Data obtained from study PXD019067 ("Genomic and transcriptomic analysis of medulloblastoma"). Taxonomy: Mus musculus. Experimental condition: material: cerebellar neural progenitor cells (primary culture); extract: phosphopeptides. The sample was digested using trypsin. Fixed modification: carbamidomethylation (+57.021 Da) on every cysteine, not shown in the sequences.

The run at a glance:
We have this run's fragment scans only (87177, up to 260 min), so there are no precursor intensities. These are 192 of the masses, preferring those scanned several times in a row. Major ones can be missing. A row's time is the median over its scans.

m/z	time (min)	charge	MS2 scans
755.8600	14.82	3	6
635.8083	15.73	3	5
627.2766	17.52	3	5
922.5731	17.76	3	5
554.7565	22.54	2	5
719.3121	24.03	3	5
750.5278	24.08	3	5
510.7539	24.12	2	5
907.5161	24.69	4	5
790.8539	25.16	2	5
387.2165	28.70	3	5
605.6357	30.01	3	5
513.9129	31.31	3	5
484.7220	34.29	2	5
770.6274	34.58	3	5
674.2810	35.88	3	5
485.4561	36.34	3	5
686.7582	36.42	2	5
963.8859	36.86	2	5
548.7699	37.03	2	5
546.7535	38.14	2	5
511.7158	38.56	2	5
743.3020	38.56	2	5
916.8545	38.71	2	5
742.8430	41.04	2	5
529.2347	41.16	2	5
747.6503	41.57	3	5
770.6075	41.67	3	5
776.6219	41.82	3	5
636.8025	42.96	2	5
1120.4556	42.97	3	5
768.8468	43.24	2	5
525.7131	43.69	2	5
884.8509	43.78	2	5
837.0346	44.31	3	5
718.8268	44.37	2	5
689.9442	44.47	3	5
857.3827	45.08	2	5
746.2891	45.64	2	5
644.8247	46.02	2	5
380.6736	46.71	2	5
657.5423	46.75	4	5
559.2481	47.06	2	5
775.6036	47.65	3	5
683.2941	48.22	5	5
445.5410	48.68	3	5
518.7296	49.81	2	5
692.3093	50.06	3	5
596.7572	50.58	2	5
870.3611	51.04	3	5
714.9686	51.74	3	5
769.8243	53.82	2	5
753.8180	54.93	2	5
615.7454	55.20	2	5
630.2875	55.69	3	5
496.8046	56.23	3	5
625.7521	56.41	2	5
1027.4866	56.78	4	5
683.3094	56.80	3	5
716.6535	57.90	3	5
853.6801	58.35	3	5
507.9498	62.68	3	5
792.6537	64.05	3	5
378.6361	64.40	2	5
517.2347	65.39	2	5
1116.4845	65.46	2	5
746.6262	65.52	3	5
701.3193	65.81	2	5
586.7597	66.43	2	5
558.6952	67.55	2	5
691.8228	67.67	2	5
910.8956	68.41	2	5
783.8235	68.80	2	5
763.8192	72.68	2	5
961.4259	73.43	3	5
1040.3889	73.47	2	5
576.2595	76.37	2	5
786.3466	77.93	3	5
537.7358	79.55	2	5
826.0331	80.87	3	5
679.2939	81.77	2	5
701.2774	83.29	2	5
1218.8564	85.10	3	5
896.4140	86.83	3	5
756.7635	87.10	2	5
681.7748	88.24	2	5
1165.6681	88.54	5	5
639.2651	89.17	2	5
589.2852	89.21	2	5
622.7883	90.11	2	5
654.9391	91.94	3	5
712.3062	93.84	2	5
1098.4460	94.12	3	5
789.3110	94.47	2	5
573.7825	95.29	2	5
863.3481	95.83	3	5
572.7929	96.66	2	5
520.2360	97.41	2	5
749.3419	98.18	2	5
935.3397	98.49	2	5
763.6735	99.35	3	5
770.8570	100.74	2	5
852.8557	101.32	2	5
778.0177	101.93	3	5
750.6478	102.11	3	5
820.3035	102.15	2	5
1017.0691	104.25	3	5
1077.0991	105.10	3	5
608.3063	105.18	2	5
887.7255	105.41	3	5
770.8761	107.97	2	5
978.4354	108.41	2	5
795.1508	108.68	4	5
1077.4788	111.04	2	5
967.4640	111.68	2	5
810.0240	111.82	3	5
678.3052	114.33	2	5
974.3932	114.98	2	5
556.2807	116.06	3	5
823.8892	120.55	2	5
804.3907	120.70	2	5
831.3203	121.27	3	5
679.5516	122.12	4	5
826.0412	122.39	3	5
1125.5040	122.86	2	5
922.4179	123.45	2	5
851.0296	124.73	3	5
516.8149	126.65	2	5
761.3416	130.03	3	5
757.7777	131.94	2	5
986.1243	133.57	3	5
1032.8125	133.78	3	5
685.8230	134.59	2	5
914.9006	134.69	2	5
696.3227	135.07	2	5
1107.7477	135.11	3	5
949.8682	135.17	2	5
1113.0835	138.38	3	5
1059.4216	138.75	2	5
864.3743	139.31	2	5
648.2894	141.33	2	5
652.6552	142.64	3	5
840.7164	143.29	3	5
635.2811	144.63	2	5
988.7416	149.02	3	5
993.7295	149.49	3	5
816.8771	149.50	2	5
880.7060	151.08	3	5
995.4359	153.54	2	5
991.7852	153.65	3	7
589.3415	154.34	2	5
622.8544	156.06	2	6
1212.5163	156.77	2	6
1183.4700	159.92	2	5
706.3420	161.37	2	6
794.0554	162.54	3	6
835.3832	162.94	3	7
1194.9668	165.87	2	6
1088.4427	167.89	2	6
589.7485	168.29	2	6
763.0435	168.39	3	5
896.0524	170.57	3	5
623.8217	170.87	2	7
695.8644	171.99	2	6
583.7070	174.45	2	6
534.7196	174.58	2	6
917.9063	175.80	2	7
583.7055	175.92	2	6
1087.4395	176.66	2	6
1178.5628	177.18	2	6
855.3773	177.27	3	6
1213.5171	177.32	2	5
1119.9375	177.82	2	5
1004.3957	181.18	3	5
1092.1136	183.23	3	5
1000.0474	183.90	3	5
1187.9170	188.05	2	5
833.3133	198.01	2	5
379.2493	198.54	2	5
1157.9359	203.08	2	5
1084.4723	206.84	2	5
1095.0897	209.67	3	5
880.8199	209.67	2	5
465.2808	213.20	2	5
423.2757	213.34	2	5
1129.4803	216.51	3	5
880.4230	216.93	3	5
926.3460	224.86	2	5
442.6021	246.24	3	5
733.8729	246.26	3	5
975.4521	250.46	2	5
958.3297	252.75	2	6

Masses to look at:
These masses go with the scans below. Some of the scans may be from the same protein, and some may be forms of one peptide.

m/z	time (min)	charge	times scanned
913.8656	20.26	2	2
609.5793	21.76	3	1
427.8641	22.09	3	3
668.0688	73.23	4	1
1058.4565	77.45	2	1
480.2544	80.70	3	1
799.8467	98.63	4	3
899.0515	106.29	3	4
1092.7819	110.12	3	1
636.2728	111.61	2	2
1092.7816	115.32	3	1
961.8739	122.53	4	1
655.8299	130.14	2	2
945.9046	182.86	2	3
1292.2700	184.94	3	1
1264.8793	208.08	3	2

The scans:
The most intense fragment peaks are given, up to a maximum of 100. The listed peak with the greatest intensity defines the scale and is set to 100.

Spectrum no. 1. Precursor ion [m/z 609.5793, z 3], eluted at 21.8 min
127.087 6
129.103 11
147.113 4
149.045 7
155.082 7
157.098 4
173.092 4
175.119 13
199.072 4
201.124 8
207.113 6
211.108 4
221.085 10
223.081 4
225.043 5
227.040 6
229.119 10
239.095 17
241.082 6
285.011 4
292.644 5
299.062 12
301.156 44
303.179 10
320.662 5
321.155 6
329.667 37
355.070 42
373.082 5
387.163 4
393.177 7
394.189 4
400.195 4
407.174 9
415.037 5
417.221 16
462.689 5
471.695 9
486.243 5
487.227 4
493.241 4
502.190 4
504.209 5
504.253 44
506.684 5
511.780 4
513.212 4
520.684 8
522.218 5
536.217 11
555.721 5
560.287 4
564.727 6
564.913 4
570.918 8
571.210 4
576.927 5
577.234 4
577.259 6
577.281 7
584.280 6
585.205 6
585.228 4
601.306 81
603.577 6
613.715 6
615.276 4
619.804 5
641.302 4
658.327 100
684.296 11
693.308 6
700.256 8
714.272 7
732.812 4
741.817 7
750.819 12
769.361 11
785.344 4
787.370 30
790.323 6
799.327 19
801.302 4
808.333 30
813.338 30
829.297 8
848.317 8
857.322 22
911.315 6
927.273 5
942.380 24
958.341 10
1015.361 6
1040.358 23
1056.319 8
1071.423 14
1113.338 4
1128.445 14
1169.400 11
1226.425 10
Possible identities:
1. IDDRDS(ph)EEEGPSNQR, 0.99
From: ATP-dependent RNA helicase DDX54 (Ddx54, Q8K4L0)
Peak labels: 175.119 [y1], 303.179 [y2], 417.221 [y3], 504.253 [y4], 601.306 [y5], 301.156 [y5^2], 658.327 [y6], 329.667 [y6^2], 787.370 [y7], 394.189 [y7^2], 857.322 [y14^2], 229.119 [b2], 615.276 [b5], 911.315 [b7], 1040.358 [b8], 520.684 [b8^2], 1169.400 [b9], 585.205 [b9^2], 1226.425 [b10], 613.715 [b10^2], 400.195 [y3-NH3], 486.243 [y4-H2O], 487.227 [y4-NH3], 584.280 [y5-NH3], 292.644 [y5-NH3^2], 641.302 [y6-NH3], 320.662 [y6-H2O^2], 321.155 [y6-NH3^2], 769.361 [y7-H2O], 693.308 [y12-H3PO4^2], 750.819 [y13-H3PO4^2], 808.333 [y14-H3PO4^2], 848.317 [y14-H2O^2], 211.108 [b2-H2O], 684.296 [b6-H3PO4], 813.338 [b7-H3PO4], 407.174 [b7-H3PO4^2], 942.380 [b8-H3PO4], 471.695 [b8-H3PO4^2], 1071.423 [b9-H3PO4], 536.217 [b9-H3PO4^2], 1128.445 [b10-H3PO4], 564.727 [b10-H3PO4^2], 201.124 [a2], 603.577 [precursor-H2O^3], 127.087 [internal GP-CO], 155.082 [internal GP], 387.163 [internal DDR], 502.190 [internal DDRD]

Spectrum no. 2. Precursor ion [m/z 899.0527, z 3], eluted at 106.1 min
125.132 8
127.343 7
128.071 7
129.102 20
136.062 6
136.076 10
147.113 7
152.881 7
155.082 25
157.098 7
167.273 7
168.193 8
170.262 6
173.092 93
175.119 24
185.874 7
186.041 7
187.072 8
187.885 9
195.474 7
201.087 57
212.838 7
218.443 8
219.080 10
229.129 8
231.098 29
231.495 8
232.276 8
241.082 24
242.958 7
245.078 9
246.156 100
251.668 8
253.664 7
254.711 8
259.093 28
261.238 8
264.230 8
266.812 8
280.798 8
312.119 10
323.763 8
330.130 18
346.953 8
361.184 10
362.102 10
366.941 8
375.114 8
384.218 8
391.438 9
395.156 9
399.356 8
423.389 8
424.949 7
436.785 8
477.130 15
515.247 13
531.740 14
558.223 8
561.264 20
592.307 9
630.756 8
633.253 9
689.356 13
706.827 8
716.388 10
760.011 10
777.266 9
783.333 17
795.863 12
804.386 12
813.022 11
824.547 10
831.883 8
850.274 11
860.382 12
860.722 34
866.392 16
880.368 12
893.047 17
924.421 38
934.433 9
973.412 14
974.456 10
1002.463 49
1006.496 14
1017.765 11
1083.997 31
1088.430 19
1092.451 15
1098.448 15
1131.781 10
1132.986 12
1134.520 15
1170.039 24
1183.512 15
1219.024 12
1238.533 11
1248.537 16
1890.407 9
Possible identities:
1. EEATYGVWAERDS(ph)DEERPSFGGK, 0.99
From: Tuftelin-interacting protein 11 (Tfip11, Q9ERA6)
Peak labels: 147.113 [y1], 592.307 [y6], 1006.496 [y9], 561.264 [y10^2], 880.368 [y15^2], 973.412 [y16^2], 1132.986 [y19^2], 1183.512 [y20^2], 1219.024 [y21^2], 813.022 [y21^3], 259.093 [b2], 330.130 [b3], 129.102 [y1-H2O], 795.863 [y14-H3PO4^2], 924.421 [y16-H3PO4^2], 1002.463 [y18-H3PO4^2], 1083.997 [y19-H3PO4^2], 1134.520 [y20-H3PO4^2], 1170.039 [y21-H3PO4^2], 241.082 [b2-H2O], 312.119 [b3-H2O], 633.253 [b6-H2O], 231.098 [a2], 866.392 [precursor-H3PO4^3], 893.047 [precursor-H2O^3], 136.076 [Y immonium]

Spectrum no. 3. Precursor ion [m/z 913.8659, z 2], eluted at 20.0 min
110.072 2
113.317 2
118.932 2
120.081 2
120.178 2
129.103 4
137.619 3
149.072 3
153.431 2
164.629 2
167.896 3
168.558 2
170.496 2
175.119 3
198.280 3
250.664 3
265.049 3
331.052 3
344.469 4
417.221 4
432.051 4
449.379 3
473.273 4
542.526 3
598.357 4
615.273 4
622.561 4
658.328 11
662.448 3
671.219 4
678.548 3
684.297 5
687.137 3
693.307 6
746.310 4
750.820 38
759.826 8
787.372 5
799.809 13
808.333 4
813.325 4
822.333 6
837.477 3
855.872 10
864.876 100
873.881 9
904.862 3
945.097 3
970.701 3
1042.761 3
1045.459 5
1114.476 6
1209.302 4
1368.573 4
The same neutral mass as scan 1, at another charge, but 2 min earlier. Recurring here: scan 1's b5, y1, y3, y6 and y7.
Possible identities:
1. IDDRDS(ph)EEEGPSNQR, 0.99
From: ATP-dependent RNA helicase DDX54 (Ddx54, Q8K4L0)
Peak labels: 175.119 [y1], 417.221 [y3], 658.328 [y6], 787.372 [y7], 1045.459 [y9], 799.809 [y13^2], 615.273 [b5], 1114.476 [y10-H3PO4], 693.307 [y12-H3PO4^2], 750.820 [y13-H3PO4^2], 808.333 [y14-H3PO4^2], 684.297 [b6-H3PO4], 864.876 [precursor-H3PO4^2], 904.862 [precursor-H2O^2]

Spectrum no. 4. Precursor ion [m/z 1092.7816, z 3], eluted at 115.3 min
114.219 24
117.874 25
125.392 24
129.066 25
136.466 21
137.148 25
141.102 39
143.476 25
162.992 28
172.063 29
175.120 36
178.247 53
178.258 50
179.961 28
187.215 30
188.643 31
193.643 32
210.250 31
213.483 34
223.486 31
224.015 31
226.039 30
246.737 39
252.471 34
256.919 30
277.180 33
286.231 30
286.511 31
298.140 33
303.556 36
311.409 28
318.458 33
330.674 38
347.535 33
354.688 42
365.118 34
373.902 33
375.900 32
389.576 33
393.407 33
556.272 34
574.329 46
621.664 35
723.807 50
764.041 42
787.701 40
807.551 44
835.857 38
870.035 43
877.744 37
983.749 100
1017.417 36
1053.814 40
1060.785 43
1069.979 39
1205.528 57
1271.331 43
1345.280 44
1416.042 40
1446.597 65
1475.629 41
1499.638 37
Possible identities:
1. GATPAEDDEDKDIDLFGS(ph)DEEEEDKEAAR, 0.55
From: Elongation factor 1-delta (Eef1d, P57776), if the peptide is right
Peak labels: 175.120 [y1], 574.329 [y5], 1205.528 [y10], 129.066 [b2], 1416.042 [b25^2], 1446.597 [y13-H3PO4], 723.807 [y13-H3PO4^2]

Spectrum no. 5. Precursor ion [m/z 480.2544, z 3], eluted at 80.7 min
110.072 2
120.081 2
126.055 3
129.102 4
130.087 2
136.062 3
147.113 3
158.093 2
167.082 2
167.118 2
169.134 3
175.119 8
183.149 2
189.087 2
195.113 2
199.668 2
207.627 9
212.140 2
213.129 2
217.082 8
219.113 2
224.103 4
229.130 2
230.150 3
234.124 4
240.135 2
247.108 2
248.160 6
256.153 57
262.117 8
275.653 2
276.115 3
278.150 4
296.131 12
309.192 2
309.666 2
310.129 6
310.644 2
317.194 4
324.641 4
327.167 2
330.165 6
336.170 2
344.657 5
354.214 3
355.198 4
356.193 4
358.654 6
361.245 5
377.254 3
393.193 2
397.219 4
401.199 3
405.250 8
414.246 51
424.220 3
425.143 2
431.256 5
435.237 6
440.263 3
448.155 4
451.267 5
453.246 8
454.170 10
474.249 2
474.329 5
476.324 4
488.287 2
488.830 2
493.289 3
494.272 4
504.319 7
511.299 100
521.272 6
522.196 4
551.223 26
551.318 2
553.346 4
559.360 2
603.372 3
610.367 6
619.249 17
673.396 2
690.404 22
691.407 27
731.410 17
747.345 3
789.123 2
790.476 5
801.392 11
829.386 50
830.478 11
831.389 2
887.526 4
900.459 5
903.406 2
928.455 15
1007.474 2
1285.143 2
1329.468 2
Possible identities:
1. KDT(ph)PPPLVPPAAR, 0.98
From: Methylosome protein WDR77 (Wdr77, Q99J09)
Peak labels: 175.119 [y1], 317.194 [y3], 414.246 [y4], 207.627 [y4^2], 511.299 [y5], 256.153 [y5^2], 610.367 [y6], 425.143 [b3], 522.196 [b4], 619.249 [b5], 310.129 [b5^2], 358.654 [b6^2], 829.386 [b7], 928.455 [b8], 158.093 [y1-NH3], 229.130 [y2-NH3], 397.219 [y4-NH3], 494.272 [y5-NH3], 327.167 [b3-H3PO4], 424.220 [b4-H3PO4], 521.272 [b5-H3PO4], 309.666 [b6-H3PO4^2], 731.410 [b7-H3PO4], 830.478 [b8-H3PO4], 801.392 [a7], 900.459 [a8], 474.249 [precursor-H2O^3], 167.118 [internal PP-CO], 195.113 [internal PP], 240.135 [internal PAA], 405.250 [internal PPPL], 504.319 [internal PPPLV]

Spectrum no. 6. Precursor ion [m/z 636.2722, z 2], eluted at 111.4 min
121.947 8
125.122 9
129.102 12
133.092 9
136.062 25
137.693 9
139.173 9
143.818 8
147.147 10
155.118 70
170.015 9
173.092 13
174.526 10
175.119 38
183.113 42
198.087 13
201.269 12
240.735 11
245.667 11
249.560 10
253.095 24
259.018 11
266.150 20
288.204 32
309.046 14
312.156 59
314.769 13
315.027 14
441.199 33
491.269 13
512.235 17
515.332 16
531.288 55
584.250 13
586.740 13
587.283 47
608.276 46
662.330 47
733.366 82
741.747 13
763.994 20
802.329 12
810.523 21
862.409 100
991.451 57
Possible identities:
1. S(ph)IEEAMNEIR, 0.99
From: Sperm-associated antigen 7 (Spag7, Q7TNE3)
Peak labels: 175.119 [y1], 288.204 [y2], 531.288 [y4], 662.330 [y5], 733.366 [y6], 862.409 [y7], 991.451 [y8], 183.113 [b2-H3PO4], 312.156 [b3-H3PO4], 441.199 [b4-H3PO4], 512.235 [b5-H3PO4], 253.095 [a2], 587.283 [precursor-H3PO4^2]

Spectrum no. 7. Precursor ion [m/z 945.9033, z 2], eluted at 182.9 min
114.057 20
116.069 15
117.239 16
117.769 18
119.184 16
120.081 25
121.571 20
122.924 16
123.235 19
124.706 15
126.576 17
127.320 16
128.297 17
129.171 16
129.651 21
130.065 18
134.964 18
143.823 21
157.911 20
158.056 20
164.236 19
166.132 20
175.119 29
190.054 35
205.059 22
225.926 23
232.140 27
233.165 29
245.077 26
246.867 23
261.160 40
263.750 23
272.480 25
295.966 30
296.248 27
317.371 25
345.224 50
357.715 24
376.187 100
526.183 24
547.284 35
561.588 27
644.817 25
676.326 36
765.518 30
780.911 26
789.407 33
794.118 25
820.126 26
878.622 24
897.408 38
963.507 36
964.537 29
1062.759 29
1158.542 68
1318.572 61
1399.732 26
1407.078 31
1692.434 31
Possible identities:
1. LFDVCGS(ph)QDLESDLGR, 0.99
From: DNA repair protein RAD50 (Rad50, P70388)
Peak labels: 175.119 [y1], 232.140 [y2], 345.224 [y3], 547.284 [y5], 676.326 [y6], 789.407 [y7], 261.160 [b2], 376.187 [b3], 1158.542 [y11-H3PO4], 1318.572 [y12-H3PO4], 233.165 [a2], 120.081 [F immonium]

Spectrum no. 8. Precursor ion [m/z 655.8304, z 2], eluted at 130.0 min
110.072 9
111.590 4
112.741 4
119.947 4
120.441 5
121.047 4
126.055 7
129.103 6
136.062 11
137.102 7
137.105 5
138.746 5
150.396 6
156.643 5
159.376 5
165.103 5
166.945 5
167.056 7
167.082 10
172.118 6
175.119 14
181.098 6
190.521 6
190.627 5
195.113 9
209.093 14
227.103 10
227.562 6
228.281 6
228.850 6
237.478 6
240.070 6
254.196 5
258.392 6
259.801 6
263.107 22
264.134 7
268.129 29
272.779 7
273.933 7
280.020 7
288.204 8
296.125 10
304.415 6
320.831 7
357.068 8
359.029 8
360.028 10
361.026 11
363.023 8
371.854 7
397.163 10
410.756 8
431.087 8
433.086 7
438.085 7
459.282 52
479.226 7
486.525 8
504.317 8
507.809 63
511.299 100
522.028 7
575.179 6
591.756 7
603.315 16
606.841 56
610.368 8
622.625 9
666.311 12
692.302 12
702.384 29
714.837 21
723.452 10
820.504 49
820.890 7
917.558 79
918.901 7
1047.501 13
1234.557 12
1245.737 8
Against scan 5, this peptide measures about 128.10 Da lighter. The peaks in common include that scan's y1, y5 and y6.
Possible identities:
1. DT(ph)PPPLVPPAAR, 0.99
From: Methylosome protein WDR77 (Wdr77, Q99J09)
Peak labels: 175.119 [y1], 511.299 [y5], 610.368 [y6], 723.452 [y7], 820.504 [y8], 410.756 [y8^2], 917.558 [y9], 459.282 [y9^2], 507.809 [y10^2], 296.125 [b3-H3PO4], 603.315 [b6-H3PO4], 702.384 [b7-H3PO4], 1047.501 [b10-H2O], 606.841 [precursor-H3PO4^2], 195.113 [internal PP], 504.317 [internal PPPLV]

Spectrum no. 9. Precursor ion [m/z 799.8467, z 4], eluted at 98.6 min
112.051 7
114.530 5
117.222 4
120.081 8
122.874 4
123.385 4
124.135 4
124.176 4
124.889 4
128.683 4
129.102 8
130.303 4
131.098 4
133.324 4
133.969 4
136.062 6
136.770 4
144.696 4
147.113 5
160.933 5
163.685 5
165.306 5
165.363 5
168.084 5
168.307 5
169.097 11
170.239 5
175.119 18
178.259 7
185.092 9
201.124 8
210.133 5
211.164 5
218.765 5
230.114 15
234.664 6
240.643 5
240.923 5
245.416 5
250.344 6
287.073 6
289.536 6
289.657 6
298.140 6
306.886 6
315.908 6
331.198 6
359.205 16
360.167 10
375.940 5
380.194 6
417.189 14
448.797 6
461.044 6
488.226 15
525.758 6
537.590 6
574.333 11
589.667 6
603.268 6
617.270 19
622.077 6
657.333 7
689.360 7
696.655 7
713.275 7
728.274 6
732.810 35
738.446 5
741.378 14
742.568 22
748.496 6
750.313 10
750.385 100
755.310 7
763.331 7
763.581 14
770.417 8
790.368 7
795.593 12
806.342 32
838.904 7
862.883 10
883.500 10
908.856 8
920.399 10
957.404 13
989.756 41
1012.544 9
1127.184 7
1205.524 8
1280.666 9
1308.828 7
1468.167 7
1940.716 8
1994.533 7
Possible identities:
1. GATPAEDDEDKDIDLFGSDEEEEDKEAAR, 0.90
From: Elongation factor 1-delta (Eef1d, P57776)
Peak labels: 175.119 [y1], 574.333 [y5], 689.360 [y6], 1205.524 [y10], 603.268 [y10^2], 732.810 [y13^2], 806.342 [y14^2], 862.883 [y15^2], 920.399 [y16^2], 957.404 [y25^3], 989.756 [y26^3], 742.568 [y26^4], 230.114 [b3], 380.194 [b5-H2O], 795.593 [precursor-NH3^4], 298.140 [internal PAE], 120.081 [F immonium]

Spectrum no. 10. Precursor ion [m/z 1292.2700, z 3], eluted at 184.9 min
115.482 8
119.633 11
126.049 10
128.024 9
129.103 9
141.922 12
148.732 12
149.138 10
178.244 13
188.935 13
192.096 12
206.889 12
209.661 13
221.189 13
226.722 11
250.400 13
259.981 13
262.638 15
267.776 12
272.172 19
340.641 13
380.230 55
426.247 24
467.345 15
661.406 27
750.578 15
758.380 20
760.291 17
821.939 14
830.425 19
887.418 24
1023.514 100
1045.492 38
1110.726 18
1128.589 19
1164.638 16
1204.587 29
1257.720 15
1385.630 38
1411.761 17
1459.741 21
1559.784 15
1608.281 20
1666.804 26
Possible identities:
1. EGGSACVGAAPDSPS(ph)PVPLPPGKPALPGADGTPFGCPPGR, 0.25
2. EGGSACVGAAPDS(ph)PSPVPLPPGKPALPGADGTPFGCPPGR, 0.25
3. EGGS(ph)ACVGAAPDSPSPVPLPPGKPALPGADGTPFGCPPGR, 0.10
The site of the modification is ambiguous.
From: Sterile alpha motif domain-containing protein 1 (Samd1, D3YXK1), if the peptide is right
Peak labels (first sequence): 426.247 [y4], 887.418 [y8], 1045.492 [y10], 1385.630 [y14], 1666.804 [y17], 1023.514 [y21^2], 1128.589 [y23^2], 380.230 [internal PPGK]

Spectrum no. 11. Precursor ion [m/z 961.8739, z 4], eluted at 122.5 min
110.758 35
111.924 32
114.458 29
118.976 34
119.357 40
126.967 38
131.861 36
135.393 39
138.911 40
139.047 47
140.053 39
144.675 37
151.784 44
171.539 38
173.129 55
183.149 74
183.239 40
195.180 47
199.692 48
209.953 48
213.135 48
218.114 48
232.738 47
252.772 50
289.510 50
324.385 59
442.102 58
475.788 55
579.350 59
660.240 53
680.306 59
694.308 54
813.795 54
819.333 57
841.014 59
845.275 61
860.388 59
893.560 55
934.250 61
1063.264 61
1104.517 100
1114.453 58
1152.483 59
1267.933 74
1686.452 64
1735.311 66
Possible identities: unknown

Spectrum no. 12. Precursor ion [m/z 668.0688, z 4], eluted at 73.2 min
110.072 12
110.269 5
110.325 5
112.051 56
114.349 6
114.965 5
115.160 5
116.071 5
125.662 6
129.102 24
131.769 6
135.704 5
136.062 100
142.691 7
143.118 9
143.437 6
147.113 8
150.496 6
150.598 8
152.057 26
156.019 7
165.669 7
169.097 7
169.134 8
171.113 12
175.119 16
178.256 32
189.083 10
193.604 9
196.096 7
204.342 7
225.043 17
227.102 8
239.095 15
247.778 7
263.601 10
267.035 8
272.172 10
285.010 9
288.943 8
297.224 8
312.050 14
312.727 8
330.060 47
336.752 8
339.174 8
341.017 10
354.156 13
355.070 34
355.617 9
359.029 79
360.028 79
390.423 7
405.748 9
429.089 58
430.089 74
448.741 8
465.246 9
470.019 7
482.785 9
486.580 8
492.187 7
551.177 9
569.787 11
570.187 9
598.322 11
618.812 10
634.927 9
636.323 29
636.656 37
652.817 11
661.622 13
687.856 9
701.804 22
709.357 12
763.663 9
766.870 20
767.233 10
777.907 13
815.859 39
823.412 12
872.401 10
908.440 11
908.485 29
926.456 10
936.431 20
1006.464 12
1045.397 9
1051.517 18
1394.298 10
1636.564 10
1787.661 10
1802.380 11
Possible identities:
1. EKGPASVEGALDLSDGHPPSKS(ph)PEGK, 0.70
2. EKGPASVEGALDLSDGHPPS(ph)KSPEGK, 0.15
The site of the modification is ambiguous.
From: Centrosomal protein 43 (Cep43, Q66JX5)
Peak labels (first sequence): 147.113 [y1], 1006.464 [y9], 701.804 [y13^2], 815.859 [y15^2], 872.401 [y16^2], 936.431 [y18^2], 926.456 [b10], 129.102 [y1-H2O], 354.156 [y6-H2O^2], 908.485 [y9-H3PO4], 652.817 [y13-H3PO4^2], 709.357 [y14-H3PO4^2], 766.870 [y15-H3PO4^2], 823.412 [y16-H3PO4^2], 465.246 [b5-H2O], 908.440 [b10-H2O], 110.072 [H immonium]

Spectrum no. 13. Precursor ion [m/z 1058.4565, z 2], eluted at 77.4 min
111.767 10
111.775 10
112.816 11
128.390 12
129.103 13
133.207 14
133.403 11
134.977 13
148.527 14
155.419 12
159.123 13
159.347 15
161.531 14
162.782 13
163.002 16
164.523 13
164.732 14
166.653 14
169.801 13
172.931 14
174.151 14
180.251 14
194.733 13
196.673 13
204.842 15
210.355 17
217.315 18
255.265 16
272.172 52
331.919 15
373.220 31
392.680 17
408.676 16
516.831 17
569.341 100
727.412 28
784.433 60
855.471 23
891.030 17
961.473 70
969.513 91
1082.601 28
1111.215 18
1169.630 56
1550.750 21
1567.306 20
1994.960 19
Possible identities:
1. TSSTCS(ph)NESLNAGGTPVTPR, 0.35
2. TSST(ph)CSNESLNAGGTPVTPR, 0.15
3. TSS(ph)TCSNESLNAGGTPVTPR, 0.15
4. TS(ph)STCSNESLNAGGTPVTPR, 0.10
The site of the modification is ambiguous.
From: TBC1 domain family member 4 (Tbc1d4, Q8BYJ6), if the peptide is right
Peak labels (first sequence): 272.172 [y2], 373.220 [y3], 569.341 [y5], 727.412 [y7], 784.433 [y8], 855.471 [y9], 969.513 [y10], 1082.601 [y11], 1169.630 [y12]

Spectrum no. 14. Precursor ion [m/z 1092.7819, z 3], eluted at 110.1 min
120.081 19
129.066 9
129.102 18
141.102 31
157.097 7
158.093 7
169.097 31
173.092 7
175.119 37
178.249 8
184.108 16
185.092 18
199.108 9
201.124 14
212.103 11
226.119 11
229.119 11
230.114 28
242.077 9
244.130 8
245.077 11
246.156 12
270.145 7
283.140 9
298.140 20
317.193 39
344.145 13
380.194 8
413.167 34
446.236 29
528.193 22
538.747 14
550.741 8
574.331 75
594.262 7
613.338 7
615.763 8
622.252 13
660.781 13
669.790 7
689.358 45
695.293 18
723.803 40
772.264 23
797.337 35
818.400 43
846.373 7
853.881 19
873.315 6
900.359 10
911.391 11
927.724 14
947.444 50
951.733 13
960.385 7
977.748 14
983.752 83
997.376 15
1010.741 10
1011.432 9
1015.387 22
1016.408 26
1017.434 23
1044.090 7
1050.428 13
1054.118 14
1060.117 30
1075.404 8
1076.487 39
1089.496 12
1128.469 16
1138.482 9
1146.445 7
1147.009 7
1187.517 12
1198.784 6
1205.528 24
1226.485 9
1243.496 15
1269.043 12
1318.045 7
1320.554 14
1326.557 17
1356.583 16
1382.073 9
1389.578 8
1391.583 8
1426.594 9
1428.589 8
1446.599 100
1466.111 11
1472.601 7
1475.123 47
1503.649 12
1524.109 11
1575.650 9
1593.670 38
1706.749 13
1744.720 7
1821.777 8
Compared with scan 9, the neutral mass is about 79.97 Da heavier. The peaks in common include that scan's b3, y1, y5, y6 and y10. Shifted by that mass, divided by the ion's charge: that scan's y16^2 to 960.385, y26^3 to 1016.408.
Possible identities:
1. GATPAEDDEDKDIDLFGS(ph)DEEEEDKEAAR, 0.99
From: Elongation factor 1-delta (Eef1d, P57776)
Peak labels: 175.119 [y1], 246.156 [y2], 317.193 [y3], 446.236 [y4], 574.331 [y5], 689.358 [y6], 818.400 [y7], 947.444 [y8], 1076.487 [y9], 538.747 [y9^2], 1205.528 [y10], 1320.554 [y11], 660.781 [y11^2], 960.385 [y16^2], 1138.482 [y19^2], 1524.109 [y26^2], 1016.408 [y26^3], 129.066 [b2], 230.114 [b3], 1472.601 [b14], 158.093 [y1-NH3], 1187.517 [y10-H2O], 594.262 [y10-H2O^2], 1389.578 [y12-H3PO4], 695.293 [y12-H3PO4^2], 1446.599 [y13-H3PO4], 723.803 [y13-H3PO4^2], 1593.670 [y14-H3PO4], 797.337 [y14-H3PO4^2], 1706.749 [y15-H3PO4], 853.881 [y15-H3PO4^2], 1821.777 [y16-H3PO4], 911.391 [y16-H3PO4^2], 1089.496 [y19-H3PO4^2], 1147.009 [y20-H3PO4^2], 1269.043 [y22-H3PO4^2], 1326.557 [y23-H3PO4^2], 1426.594 [y25-H3PO4^2], 1475.123 [y26-H3PO4^2], 212.103 [b3-H2O], 380.194 [b5-H2O], 1226.485 [b12-H2O], 1060.117 [precursor-H3PO4^3], 141.102 [internal PA-CO], 169.097 [internal PA], 173.092 [internal AT], 199.108 [internal TP], 201.124 [internal DI-CO], 229.119 [internal DI], 244.130 [internal DK], 245.077 [internal ED], 270.145 [internal ATP], 298.140 [internal PAE], 344.145 [internal DID], 413.167 [internal PAED], 528.193 [internal PAEDD], 120.081 [F immonium]

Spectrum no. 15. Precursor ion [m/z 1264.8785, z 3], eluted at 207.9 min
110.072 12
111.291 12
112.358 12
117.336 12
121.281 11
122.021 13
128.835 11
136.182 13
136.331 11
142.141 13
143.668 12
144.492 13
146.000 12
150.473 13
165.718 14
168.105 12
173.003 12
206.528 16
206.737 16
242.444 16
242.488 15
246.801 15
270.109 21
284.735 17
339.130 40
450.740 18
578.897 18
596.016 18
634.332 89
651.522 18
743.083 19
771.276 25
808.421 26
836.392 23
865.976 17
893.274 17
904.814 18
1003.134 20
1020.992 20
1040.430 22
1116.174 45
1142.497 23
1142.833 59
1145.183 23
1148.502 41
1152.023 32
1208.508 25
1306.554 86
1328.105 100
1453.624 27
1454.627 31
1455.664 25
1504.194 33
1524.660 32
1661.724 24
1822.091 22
Possible identities:
1. DFS(ph)PGDSPPGTPPASPLSSAWHAFPEEDSDSPQFR, 0.55
2. DFSPGDS(ph)PPGTPPASPLSSAWHAFPEEDSDSPQFR, 0.35
The site of the modification is ambiguous.
From: TBC1 domain family member 4 (Tbc1d4, Q8BYJ6)
Peak labels (first sequence): 634.332 [y5], 836.392 [y7], 1306.554 [y11], 1453.624 [y12], 1524.660 [y13], 1661.724 [y14], 1152.023 [y20^2], 1328.105 [y24^2], 1455.664 [y27^2], 1504.194 [y28^2], 1040.430 [b11-H3PO4], 270.109 [internal PGD], 110.072 [H immonium], 1454.627 [y12+i]

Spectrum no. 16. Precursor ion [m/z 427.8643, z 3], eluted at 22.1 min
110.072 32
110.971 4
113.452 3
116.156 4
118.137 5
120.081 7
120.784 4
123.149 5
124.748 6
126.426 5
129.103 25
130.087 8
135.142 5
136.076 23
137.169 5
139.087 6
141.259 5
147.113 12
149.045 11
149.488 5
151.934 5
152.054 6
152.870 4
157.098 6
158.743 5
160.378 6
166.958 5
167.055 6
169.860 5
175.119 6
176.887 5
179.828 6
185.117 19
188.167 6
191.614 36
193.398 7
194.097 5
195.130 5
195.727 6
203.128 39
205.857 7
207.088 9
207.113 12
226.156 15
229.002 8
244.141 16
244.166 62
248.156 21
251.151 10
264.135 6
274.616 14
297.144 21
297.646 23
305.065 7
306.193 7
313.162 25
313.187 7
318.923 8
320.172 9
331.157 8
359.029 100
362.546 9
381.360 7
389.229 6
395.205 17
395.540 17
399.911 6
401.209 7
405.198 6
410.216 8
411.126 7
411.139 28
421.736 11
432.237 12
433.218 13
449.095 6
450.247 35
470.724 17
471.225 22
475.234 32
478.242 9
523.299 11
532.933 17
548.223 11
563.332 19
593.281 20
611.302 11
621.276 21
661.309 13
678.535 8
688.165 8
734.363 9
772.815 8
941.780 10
Possible identities:
1. SRS(ph)PIIHS(ph)PK, 0.98
From: Pre-mRNA cleavage complex 2 protein Pcf11 (Pcf11, G3X9Z4)
Peak labels: 147.113 [y1], 244.166 [y2], 548.223 [y4], 274.616 [y4^2], 661.309 [y5], 331.157 [y5^2], 244.141 [b2], 411.139 [b3], 621.276 [b5], 734.363 [b6], 129.103 [y1-H2O], 130.087 [y1-NH3], 226.156 [y2-H2O], 313.187 [y3-H3PO4], 157.098 [y3-H3PO4^2], 450.247 [y4-H3PO4], 563.332 [y5-H3PO4], 313.162 [b3-H3PO4], 410.216 [b4-H3PO4], 523.299 [b5-H3PO4], 470.724 [b8-H3PO4^2], 593.281 [a5], 395.205 [precursor-H3PO4^3], 110.072 [H immonium], 395.540 [precursor-H3PO4^3+i]

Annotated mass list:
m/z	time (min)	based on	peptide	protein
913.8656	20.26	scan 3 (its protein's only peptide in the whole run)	IDDRDS(ph)EEEGPSNQR	Ddx54 (rests on one peptide)
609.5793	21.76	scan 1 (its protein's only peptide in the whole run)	IDDRDS(ph)EEEGPSNQR	Ddx54 (rests on one peptide)
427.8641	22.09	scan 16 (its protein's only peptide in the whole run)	SRS(ph)PIIHS(ph)PK	Pcf11 (rests on one peptide)
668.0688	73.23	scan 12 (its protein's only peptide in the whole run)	EKGPASVEGALDLSDGHPPSKS(ph)PEGK (site uncertain)	Cep43 (rests on one peptide)
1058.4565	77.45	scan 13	TSSTCS(ph)NESLNAGGTPVTPR (only a guess)	Tbc1d4, if the peptide is right
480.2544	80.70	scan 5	KDT(ph)PPPLVPPAAR	Wdr77
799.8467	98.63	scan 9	GATPAEDDEDKDIDLFGSDEEEEDKEAAR	Eef1d
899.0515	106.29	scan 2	EEATYGVWAERDS(ph)DEERPSFGGK	Tfip11
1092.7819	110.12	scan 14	GATPAEDDEDKDIDLFGS(ph)DEEEEDKEAAR	Eef1d
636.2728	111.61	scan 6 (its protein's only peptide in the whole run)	S(ph)IEEAMNEIR	Spag7 (rests on one peptide)
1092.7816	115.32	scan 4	GATPAEDDEDKDIDLFGS(ph)DEEEEDKEAAR (uncertain)	Eef1d, if the peptide is right
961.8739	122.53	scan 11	unknown	-
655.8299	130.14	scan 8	DT(ph)PPPLVPPAAR	Wdr77
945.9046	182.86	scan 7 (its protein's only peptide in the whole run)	LFDVCGS(ph)QDLESDLGR	Rad50 (rests on one peptide)
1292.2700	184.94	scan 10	EGGSACVGAAPDSPS(ph)PVPLPPGKPALPGADGTPFGCPPGR (only a guess)	Samd1, if the peptide is right
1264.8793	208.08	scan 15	DFS(ph)PGDSPPGTPPASPLSSAWHAFPEEDSDSPQFR (site uncertain)	Tbc1d4

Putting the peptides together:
- Scans 5 and 8: 2 peptides of Methylosome protein WDR77 (Wdr77, Q99J09). These scans cover residues 3-15 of its 342 residues.